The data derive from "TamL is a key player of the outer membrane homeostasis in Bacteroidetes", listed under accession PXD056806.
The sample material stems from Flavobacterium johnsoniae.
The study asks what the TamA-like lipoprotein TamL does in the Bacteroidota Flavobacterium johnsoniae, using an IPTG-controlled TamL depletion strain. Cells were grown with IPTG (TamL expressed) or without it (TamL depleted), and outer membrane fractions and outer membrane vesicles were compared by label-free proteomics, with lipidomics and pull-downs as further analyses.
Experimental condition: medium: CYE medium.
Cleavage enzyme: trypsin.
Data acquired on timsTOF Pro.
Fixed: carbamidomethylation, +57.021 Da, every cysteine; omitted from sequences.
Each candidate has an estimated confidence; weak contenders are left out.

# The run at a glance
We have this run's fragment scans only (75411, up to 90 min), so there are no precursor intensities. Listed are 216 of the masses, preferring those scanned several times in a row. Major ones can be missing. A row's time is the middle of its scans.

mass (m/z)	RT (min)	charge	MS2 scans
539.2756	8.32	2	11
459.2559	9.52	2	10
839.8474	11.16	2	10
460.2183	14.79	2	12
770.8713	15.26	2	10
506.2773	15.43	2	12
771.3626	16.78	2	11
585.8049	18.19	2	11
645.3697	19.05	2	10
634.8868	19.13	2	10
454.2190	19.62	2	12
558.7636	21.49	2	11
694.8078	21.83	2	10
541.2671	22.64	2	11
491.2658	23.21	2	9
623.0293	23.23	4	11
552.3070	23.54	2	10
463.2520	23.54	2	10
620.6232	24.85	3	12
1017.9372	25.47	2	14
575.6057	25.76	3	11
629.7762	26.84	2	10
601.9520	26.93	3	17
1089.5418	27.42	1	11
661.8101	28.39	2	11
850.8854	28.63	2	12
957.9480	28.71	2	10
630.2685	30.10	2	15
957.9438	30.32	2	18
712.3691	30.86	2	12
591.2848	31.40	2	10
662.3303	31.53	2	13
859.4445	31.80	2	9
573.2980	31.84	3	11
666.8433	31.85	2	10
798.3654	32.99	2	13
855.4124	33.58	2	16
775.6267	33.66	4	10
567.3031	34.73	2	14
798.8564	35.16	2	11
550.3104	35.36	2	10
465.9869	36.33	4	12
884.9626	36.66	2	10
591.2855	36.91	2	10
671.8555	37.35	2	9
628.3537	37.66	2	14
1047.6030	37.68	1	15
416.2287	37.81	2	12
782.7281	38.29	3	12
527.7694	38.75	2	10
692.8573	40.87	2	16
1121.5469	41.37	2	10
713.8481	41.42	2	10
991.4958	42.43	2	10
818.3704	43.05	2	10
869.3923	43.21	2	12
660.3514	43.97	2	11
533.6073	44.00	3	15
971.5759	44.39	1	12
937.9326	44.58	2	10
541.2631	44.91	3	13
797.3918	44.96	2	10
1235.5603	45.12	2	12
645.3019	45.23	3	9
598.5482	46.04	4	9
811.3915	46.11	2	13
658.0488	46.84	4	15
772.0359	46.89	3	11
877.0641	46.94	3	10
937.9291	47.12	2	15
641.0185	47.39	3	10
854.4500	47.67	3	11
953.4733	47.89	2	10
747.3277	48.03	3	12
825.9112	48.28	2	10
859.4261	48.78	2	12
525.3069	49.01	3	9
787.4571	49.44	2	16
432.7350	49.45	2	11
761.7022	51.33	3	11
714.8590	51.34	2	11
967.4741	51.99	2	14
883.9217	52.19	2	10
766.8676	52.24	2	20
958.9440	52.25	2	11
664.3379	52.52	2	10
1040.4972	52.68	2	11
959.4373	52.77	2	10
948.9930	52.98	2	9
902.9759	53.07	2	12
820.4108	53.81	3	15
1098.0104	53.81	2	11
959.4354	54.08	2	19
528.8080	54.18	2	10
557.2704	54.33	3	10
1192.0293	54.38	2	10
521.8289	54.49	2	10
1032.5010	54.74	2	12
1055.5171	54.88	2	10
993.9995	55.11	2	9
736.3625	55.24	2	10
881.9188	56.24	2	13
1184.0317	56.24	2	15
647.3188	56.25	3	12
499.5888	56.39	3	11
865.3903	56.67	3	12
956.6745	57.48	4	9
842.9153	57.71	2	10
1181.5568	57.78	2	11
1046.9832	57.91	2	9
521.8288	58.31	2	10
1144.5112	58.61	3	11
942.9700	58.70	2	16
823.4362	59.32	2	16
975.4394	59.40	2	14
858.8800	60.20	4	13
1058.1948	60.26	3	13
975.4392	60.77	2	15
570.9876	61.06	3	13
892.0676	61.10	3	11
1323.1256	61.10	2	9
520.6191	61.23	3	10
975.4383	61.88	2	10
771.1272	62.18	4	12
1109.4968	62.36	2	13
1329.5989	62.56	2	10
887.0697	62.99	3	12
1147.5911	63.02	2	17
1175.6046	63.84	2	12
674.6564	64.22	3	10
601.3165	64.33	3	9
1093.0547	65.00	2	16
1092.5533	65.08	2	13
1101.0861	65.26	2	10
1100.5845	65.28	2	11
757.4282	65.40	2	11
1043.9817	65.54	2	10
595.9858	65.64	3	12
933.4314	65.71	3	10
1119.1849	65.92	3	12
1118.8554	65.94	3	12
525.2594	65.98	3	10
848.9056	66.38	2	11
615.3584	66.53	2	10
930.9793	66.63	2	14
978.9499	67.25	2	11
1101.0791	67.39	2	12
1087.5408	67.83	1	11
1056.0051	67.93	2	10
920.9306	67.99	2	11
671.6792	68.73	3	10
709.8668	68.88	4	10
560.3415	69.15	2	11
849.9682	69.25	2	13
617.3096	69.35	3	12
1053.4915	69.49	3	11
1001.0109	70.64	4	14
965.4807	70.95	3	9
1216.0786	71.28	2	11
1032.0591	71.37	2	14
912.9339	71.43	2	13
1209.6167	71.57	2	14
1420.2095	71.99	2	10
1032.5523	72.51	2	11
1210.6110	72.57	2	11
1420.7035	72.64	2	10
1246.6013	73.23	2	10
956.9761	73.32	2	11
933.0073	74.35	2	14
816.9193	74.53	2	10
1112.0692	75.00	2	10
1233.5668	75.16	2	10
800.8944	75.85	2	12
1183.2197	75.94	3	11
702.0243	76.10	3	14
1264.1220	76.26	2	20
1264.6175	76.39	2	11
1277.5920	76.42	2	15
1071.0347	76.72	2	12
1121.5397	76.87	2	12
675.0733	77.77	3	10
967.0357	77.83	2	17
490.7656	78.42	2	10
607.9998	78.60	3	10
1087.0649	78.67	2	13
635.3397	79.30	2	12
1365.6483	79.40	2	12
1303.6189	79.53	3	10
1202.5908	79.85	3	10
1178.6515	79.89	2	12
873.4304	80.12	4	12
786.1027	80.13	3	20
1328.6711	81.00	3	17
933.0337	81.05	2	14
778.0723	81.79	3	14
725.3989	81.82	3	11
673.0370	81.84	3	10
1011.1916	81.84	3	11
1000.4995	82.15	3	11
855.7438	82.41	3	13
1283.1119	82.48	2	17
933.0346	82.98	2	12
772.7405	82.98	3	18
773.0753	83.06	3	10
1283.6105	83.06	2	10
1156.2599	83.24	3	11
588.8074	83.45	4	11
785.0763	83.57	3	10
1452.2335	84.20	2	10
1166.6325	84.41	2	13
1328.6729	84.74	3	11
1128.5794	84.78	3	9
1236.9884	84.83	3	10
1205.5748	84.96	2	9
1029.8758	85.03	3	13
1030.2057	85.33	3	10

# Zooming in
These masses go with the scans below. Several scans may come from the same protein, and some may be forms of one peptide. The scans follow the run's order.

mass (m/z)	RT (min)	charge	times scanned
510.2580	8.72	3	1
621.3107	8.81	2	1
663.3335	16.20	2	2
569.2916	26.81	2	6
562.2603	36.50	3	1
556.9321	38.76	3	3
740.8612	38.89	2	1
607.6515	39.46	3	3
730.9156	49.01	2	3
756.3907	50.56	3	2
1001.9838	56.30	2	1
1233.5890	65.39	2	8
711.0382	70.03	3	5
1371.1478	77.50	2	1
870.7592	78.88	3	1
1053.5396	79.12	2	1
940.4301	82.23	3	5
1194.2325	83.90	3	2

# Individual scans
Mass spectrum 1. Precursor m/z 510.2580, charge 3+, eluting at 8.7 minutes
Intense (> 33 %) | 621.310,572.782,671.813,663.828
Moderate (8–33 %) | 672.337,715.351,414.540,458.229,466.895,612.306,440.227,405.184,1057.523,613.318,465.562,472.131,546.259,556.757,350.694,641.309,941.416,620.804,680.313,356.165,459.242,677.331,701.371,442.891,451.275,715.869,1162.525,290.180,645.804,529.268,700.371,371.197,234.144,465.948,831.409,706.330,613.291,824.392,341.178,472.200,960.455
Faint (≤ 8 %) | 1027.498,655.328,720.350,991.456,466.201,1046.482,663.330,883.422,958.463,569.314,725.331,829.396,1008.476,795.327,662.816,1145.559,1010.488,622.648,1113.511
Match: VSTPSVEENKSHSK 0.99
Fragment matches: 234.144: y2 | 350.694: y6²⁺ | 371.197: y3 | 414.540: y11³⁺ | 440.227: y4-H2O | 458.229: y4 | 472.200: int(VEEN) | 529.268: y9²⁺ | 569.314: y5-NH3 | 572.782: y10²⁺ | 612.306: y11-H2O²⁺ | 621.310: y11²⁺ | 662.816: y12-H2O²⁺ | 663.330: y12-NH3²⁺ | 700.371: y6 | 706.330: y13-H2O²⁺ | 715.351: y13²⁺ | 829.396: b8 | 941.416: y8-NH3 | 958.463: y8 | 1057.523: y9

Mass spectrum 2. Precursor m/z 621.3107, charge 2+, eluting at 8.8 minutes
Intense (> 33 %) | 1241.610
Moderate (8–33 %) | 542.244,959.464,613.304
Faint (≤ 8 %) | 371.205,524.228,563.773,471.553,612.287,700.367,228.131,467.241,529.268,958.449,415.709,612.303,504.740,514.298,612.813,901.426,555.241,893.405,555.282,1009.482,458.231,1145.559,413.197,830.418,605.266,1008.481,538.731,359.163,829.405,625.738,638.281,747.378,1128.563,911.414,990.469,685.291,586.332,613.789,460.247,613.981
Relative to scan 1, this peptide measures about 287.15 Da lighter. Shared peaks include scan 1's y3, y4, y6, y8 and y9²⁺. Moved by the same mass: that scan's b8 to 542.244 (b5 here).
Match: PSVEENKSHSK 0.99
Fragment matches: 371.205: y3 | 413.197: b4 | 458.231: y4 | 504.740: b9²⁺ | 524.228: b5-H2O | 529.268: y9²⁺ | 542.244: b5 | 563.773: y10-H2O²⁺ | 586.332: y5 | 612.303: p-H2O²⁺ | 638.281: b6-H2O | 700.367: y6 | 829.405: y7 | 958.449: y8 | 990.469: b9-H2O | 1008.481: b9 | 1009.482: b9+i | 1241.610: p

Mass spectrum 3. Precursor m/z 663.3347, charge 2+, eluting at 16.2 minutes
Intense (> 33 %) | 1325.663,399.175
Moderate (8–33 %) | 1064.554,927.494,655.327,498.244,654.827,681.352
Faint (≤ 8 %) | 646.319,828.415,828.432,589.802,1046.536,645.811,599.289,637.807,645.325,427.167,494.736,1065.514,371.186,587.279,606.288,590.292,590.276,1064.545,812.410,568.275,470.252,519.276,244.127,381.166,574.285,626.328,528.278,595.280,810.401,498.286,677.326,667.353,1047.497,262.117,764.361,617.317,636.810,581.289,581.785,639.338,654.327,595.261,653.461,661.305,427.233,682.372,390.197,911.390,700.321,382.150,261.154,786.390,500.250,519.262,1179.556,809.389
Match: FNHVFYKENK 0.99
Fragment matches: 244.127: y2-NH3 | 261.154: y2 | 262.117: b2 | 371.186: a3 | 381.166: b3-H2O | 382.150: b3-NH3 | 390.197: y3 | 399.175: b3 | 470.252: a4 | 498.244: b4 | 568.275: int(FYKE) | 589.802: y9²⁺ | 590.276: b9²⁺ | 617.317: a5 | 645.325: b5 | 654.327: p-H2O²⁺ | 654.827: p-NH3²⁺ | 655.327: p-NH3²⁺+i | 681.352: y5 | 810.401: y6-H2O | 828.432: y6 | 927.494: y7 | 1046.536: y8-H2O | 1047.497: b8-H2O | 1064.554: y8 | 1065.514: b8 | 1179.556: b9 | 1325.663: p

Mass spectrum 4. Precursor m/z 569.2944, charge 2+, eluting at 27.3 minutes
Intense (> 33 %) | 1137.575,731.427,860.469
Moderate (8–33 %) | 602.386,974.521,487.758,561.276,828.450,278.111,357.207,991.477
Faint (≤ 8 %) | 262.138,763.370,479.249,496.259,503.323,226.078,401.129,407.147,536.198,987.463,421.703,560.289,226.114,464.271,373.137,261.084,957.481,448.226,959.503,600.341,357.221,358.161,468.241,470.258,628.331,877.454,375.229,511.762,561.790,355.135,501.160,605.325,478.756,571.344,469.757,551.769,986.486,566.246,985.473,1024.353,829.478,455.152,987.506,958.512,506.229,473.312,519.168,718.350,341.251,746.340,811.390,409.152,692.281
Match: YNEEVKIDK 0.99
Fragment matches: 261.084: b2-NH3 | 262.138: y2 | 278.111: b2 | 357.207: y3-H2O | 358.161: int(EEV) | 373.137: int(NEE) | 375.229: y3 | 478.756: y8-H2O²⁺ | 479.249: y8-NH3²⁺ | 487.758: y8²⁺ | 503.323: y4 | 519.168: b4-NH3 | 536.198: b4 | 560.289: p-H2O²⁺ | 602.386: y5 | 731.427: y6 | 746.340: b6-NH3 | 763.370: b6 | 860.469: y7 | 957.481: y8-NH3 | 974.521: y8 | 991.477: b8 | 1137.575: p

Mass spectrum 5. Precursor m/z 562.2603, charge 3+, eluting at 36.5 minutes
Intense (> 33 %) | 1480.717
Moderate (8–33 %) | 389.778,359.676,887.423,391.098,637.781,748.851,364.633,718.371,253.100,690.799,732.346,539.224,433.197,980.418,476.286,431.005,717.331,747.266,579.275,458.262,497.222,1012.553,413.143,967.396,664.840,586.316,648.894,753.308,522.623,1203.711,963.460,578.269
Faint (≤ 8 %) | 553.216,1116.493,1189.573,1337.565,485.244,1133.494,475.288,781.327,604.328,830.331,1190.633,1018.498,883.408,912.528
Match: GM[+15.9949]PGHGVEWNEQISK 0.85; or GMP[+15.9949]GHGVEWNEQISK 0.10
Fragment matches, taking the likeliest candidate: 458.262: y4-NH3 | 475.288: y4 | 553.216: b6 | 586.316: y5-H2O | 604.328: y5 | 717.331: b8-CH4SO | 718.371: y6 | 732.346: y13-NH3²⁺ | 781.327: b8 | 887.423: y7-NH3 | 967.396: b9 | 1189.573: y10 | 1480.717: y13

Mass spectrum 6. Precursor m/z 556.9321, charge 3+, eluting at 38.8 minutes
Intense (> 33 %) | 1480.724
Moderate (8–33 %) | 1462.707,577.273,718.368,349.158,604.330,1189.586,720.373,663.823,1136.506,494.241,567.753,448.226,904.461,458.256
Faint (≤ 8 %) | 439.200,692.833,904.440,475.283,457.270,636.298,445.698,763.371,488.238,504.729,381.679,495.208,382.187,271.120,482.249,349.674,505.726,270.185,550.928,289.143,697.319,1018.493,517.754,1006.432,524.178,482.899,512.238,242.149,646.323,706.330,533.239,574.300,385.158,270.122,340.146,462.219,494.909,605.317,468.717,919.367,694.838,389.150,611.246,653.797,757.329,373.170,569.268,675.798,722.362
Against scan 5, this peptide measures about 15.98 Da lighter. The peaks in common include that scan's y4, y5, y6, y10 and y13.
Match: GMPGHGVEWNEQISK 0.99
Fragment matches: 242.149: int(QI) | 457.270: y4-H2O | 458.256: y4-NH3 | 475.283: y4 | 494.241: y13³⁺ | 533.239: b10²⁺ | 550.928: p-H2O³⁺ | 577.273: int(PGHGVE) | 604.330: y5 | 636.298: b7 | 663.823: y11²⁺ | 718.368: y6 | 904.461: y7 | 1189.586: y10 | 1462.707: y13-H2O | 1480.724: y13

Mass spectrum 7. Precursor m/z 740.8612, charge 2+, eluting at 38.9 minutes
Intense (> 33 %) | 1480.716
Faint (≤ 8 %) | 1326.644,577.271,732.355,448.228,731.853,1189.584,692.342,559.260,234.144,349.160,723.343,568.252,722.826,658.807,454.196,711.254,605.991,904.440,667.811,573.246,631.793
Relative to scan 5, this peptide measures about 204.05 Da lighter. The peaks in common include that scan's y10. Shifted by that mass: scan 5's b6 to 349.160 (b4 here), b8 to 577.271 (b6 here).
Match: PGHGVEWNEQISK 0.99
Fragment matches: 234.144: y2 | 349.160: b4 | 448.228: b5 | 559.260: b6-H2O | 577.271: b6 | 658.807: b12-H2O²⁺ | 667.811: b12²⁺ | 692.342: y12²⁺ | 731.853: p-H2O²⁺ | 732.355: p-NH3²⁺ | 904.440: y7 | 1189.584: y10 | 1326.644: y11 | 1480.716: p

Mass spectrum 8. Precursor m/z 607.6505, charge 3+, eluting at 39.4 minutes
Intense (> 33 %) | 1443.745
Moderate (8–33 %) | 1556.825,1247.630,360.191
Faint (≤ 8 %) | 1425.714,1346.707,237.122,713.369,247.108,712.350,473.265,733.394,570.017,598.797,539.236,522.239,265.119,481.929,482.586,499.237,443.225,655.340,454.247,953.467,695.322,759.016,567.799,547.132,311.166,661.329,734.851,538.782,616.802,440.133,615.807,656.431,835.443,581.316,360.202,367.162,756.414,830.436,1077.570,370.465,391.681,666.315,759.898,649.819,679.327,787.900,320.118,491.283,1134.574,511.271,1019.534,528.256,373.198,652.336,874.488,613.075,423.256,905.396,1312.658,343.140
Match: YTIPVNGGNATEIKDTK 0.90
Fragment matches: 237.122: a2 | 247.108: b2-H2O | 265.119: b2 | 360.191: b3-H2O | 473.265: y4-H2O | 491.283: y4 | 538.782: y10²⁺ | 615.807: y12-NH3²⁺ | 713.369: y14-H2O²⁺ | 1019.534: y9 | 1247.630: y12 | 1312.658: b13-H2O | 1346.707: y13 | 1425.714: y14-H2O | 1443.745: y14 | 1556.825: y15

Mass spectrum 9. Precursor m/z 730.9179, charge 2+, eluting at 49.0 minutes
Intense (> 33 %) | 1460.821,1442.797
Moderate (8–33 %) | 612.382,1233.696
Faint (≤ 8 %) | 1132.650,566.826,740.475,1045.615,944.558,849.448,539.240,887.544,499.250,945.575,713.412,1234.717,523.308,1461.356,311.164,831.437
Match: not identified

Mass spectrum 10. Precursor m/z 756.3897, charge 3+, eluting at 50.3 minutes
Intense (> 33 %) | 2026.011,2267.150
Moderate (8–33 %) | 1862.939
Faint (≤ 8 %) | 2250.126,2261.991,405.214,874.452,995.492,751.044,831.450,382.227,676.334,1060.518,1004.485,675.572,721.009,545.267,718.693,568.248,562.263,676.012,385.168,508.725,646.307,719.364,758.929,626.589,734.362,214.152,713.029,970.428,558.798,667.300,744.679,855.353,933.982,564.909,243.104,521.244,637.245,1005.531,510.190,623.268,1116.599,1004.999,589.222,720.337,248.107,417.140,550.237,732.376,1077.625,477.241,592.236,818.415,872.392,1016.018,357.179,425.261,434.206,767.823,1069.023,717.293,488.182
Match: no confident match

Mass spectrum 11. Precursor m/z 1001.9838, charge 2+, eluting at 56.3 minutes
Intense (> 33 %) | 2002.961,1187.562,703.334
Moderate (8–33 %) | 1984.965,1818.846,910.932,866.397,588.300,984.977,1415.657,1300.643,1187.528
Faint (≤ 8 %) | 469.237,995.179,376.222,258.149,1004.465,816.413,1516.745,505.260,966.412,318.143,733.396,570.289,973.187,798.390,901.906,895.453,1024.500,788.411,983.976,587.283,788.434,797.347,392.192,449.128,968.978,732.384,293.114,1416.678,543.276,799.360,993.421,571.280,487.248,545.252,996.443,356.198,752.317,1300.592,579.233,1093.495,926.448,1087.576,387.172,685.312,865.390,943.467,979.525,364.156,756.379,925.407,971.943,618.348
Match: AISTNTDIYEYNLETQK 0.99
Fragment matches: 258.149: y2-NH3 | 293.114: int(YE) | 376.222: y3 | 469.237: b5-H2O | 487.248: b5 | 505.260: y4 | 570.289: b6-H2O | 571.280: b6-NH3 | 588.300: b6 | 618.348: y5 | 685.312: b7-H2O | 703.334: b7 | 732.384: y6 | 788.411: a8 | 798.390: b8-H2O | 816.413: b8 | 866.397: y14²⁺ | 895.453: y7 | 1024.500: y8 | 1187.562: y9 | 1300.643: y10 | 1415.657: y11 | 1516.745: y12 | 1818.846: y15 | 2002.961: p

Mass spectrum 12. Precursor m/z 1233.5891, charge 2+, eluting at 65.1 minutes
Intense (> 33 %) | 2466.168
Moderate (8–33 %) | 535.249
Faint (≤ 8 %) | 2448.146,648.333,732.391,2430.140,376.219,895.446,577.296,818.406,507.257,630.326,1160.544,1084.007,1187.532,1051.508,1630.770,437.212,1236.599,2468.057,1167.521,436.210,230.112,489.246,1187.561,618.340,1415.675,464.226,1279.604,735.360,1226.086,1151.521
Relative to scan 11, the neutral mass is about 463.21 Da heavier. Shared peaks include that scan's y3, y5, y6, y7, y9 and y11. Moved by the same mass: scan 11's b6 to 1051.508 (b11 here), b8 to 1279.604 (b13 here).
Match: AGTAYAISTNTDIYEYNLETQK 0.99
Fragment matches: 230.112: b3 | 376.219: y3 | 507.257: a6 | 535.249: b6 | 618.340: y5 | 630.326: b7-H2O | 648.333: b7 | 732.391: y6 | 735.360: b8 | 818.406: b9-H2O | 895.446: y7 | 1051.508: b11 | 1160.544: y20-H2O²⁺ | 1187.561: y9 | 1279.604: b13 | 1415.675: y11 | 1630.770: y13 | 2466.168: p

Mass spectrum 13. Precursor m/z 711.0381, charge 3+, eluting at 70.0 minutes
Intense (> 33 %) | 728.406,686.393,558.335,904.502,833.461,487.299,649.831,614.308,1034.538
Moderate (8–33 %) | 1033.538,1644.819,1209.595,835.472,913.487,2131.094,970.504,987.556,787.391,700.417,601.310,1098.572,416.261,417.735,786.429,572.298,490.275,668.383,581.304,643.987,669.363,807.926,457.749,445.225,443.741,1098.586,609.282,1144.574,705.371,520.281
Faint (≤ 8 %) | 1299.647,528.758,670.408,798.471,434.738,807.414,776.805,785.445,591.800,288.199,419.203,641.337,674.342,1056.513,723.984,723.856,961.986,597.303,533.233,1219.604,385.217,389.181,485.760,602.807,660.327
Match: DFRVPIGQGQEAFQAAQLR 0.99
Fragment matches: 288.199: y2 | 416.261: y3 | 419.203: b3 | 485.760: b9²⁺ | 487.299: y4 | 558.335: y5 | 572.298: y10-H2O²⁺ | 581.304: y10²⁺ | 601.310: y11-NH3²⁺ | 614.308: b11²⁺ | 649.831: b12²⁺ | 669.363: y6-NH3 | 686.393: y6 | 700.417: a6 | 705.371: p-NH3³⁺ | 728.406: b6 | 787.391: b14²⁺ | 807.414: y15²⁺ | 833.461: y7 | 904.502: y8 | 913.487: b8 | 970.504: b9 | 1033.538: y9 | 1034.538: y9+i | 1098.572: b10 | 1144.574: y10-NH3 | 1209.595: b11-H2O | 1644.819: b15 | 2131.094: p

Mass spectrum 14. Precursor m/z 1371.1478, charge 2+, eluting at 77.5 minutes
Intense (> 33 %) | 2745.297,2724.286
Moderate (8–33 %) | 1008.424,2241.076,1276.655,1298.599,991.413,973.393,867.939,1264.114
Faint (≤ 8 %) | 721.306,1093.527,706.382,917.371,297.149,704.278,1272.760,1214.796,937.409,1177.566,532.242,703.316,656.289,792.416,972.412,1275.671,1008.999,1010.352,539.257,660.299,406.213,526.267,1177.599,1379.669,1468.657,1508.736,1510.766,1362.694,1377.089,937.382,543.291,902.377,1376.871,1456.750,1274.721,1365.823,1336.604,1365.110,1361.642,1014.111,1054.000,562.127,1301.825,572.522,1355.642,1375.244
Match: TDGNLGYDTAPQFSPTGNLSWLQMK 0.90
Fragment matches: 406.213: y3 | 703.316: b7-H2O | 704.278: b7-NH3 | 721.306: b7 | 792.416: y6 | 937.382: b9 | 991.413: b10-NH3 | 1008.424: b10 | 1177.566: y21²⁺ | 1177.599: y10 | 1508.736: y13 | 2241.076: y20

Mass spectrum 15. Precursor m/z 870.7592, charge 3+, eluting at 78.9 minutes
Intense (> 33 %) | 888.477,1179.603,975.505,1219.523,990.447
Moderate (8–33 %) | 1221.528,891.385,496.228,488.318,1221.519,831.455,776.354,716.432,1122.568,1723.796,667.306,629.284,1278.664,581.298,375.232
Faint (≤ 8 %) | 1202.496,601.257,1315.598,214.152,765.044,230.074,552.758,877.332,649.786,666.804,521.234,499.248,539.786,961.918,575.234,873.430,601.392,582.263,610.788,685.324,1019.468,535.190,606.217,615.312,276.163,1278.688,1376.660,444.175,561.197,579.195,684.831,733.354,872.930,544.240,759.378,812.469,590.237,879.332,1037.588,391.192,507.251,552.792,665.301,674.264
Match: QLTNGDFDVNDLVGFSGDDIIVTR 0.99
Fragment matches: 214.152: a2 | 230.074: int(ND) | 276.163: y2 | 375.232: y3 | 488.318: y4 | 552.792: y10-H2O²⁺ | 581.298: y11-H2O²⁺ | 601.392: y5 | 629.284: b6 | 716.432: y6 | 776.354: b7 | 831.455: y7 | 888.477: y8 | 891.385: b8 | 975.505: y9 | 990.447: b9 | 1122.568: y10 | 1179.603: y11 | 1202.496: b11-NH3 | 1219.523: b11 | 1278.664: y12 | 1315.598: b12-NH3

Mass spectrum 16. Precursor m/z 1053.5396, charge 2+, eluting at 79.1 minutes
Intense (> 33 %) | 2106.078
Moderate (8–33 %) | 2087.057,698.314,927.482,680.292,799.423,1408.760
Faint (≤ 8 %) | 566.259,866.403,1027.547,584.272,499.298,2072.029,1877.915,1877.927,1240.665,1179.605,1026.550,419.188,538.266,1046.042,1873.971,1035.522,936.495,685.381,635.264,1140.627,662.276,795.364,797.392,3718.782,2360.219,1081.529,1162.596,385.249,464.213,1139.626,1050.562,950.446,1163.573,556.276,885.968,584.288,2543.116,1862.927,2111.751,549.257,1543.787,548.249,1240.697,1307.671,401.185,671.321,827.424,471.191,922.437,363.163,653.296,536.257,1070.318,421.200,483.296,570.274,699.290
Match: AYTTFNPATLVQNWNRPI 0.99
Fragment matches: 363.163: int(TFN) | 385.249: y3 | 419.188: b4-H2O | 464.213: int(TTFN) | 499.298: y4 | 556.276: a5 | 566.259: b5-H2O | 584.272: b5 | 680.292: b6-H2O | 685.381: y5 | 698.314: b6 | 795.364: b7 | 799.423: y6 | 866.403: b8 | 885.968: y15²⁺ | 927.482: y7 | 936.495: y16²⁺ | 1026.550: y8 | 1139.626: y9 | 1162.596: b11-NH3 | 1179.605: b11 | 1240.665: y10 | 1307.671: b12 | 1408.760: y12 | 1877.927: b16 | 2106.078: p

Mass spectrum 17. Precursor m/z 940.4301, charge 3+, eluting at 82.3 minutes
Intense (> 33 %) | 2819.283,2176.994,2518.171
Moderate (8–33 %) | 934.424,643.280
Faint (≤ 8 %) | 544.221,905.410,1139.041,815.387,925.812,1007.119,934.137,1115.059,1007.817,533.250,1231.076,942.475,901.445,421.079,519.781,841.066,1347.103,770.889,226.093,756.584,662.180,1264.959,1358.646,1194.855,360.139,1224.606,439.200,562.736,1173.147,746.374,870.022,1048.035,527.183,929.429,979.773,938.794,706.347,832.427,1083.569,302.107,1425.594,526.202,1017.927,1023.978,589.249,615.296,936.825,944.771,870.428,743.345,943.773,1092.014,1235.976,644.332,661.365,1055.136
Match: DWGGQVMDDYLSAIDDVAKESYVDK 0.60
Fragment matches: 519.781: y9²⁺ | 526.202: b5-H2O | 527.183: b5-NH3 | 544.221: b5 | 643.280: b6 | 934.424: p-H2O³⁺ | 1231.076: y22²⁺ | 2176.994: y19 | 2518.171: y23 | 2819.283: p

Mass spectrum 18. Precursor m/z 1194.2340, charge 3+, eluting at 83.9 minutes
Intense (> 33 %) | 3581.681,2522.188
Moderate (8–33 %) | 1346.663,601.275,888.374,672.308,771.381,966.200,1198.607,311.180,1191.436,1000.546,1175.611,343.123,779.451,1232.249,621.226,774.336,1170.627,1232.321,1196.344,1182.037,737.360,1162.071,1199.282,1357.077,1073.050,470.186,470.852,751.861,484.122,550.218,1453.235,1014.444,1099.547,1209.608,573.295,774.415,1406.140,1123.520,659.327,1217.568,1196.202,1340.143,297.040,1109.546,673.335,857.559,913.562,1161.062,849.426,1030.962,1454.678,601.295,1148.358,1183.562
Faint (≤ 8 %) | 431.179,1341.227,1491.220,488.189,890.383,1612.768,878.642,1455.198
Match: no confident match

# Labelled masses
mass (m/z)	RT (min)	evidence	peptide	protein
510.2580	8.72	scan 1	VSTPSVEENKSHSK	Peptidase S9, prolyl oligopeptidase active site domain protein (A5FM97)
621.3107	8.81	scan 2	PSVEENKSHSK	Peptidase S9, prolyl oligopeptidase active site domain protein (A5FM97)
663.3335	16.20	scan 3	FNHVFYKENK	Peptidase S9, prolyl oligopeptidase active site domain protein (A5FM97)
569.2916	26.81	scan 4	YNEEVKIDK	Peptidase S9, prolyl oligopeptidase active site domain protein (A5FM97)
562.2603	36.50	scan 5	GM[+15.9949]PGHGVEWNEQISK (site uncertain)	Peptidase S9, prolyl oligopeptidase active site domain protein (A5FM97)
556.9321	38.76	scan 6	GMPGHGVEWNEQISK	Peptidase S9, prolyl oligopeptidase active site domain protein (A5FM97)
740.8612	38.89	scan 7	PGHGVEWNEQISK	Peptidase S9, prolyl oligopeptidase active site domain protein (A5FM97)
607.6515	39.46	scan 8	YTIPVNGGNATEIKDTK	Peptidase S9, prolyl oligopeptidase active site domain protein (A5FM97)
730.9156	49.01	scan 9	unassigned	-
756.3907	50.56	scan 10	unassigned	-
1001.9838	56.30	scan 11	AISTNTDIYEYNLETQK	Peptidase S9, prolyl oligopeptidase active site domain protein (A5FM97)
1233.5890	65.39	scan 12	AGTAYAISTNTDIYEYNLETQK	Peptidase S9, prolyl oligopeptidase active site domain protein (A5FM97)
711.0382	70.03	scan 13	DFRVPIGQGQEAFQAAQLR	Peptidase S9, prolyl oligopeptidase active site domain protein (A5FM97)
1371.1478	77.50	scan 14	TDGNLGYDTAPQFSPTGNLSWLQMK	Peptidase S9, prolyl oligopeptidase active site domain protein (A5FM97)
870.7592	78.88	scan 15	QLTNGDFDVNDLVGFSGDDIIVTR	Peptidase S9, prolyl oligopeptidase active site domain protein (A5FM97)
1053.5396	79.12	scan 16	AYTTFNPATLVQNWNRPI	Peptidase S9, prolyl oligopeptidase active site domain protein (A5FM97)
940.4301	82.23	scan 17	DWGGQVMDDYLSAIDDVAKESYVDK (uncertain)	Peptidase S9, prolyl oligopeptidase active site domain protein (A5FM97), if the peptide is right
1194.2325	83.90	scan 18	unassigned	-

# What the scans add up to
- Scans 1, 2, 3, 4, 5, 6, 7, 8, 11, 12, 13, 14, 15 and 16: 13 peptides of Peptidase S9, prolyl oligopeptidase active site domain protein (Fjoh_0636, A5FM97). These scans cover residues 49-62, 64-80, 97-105, 139-148, 192-213, 218-242, 313-336, 444-458, 553-570 and 578-596 of its 633 residues. Scan 17 may belong here too.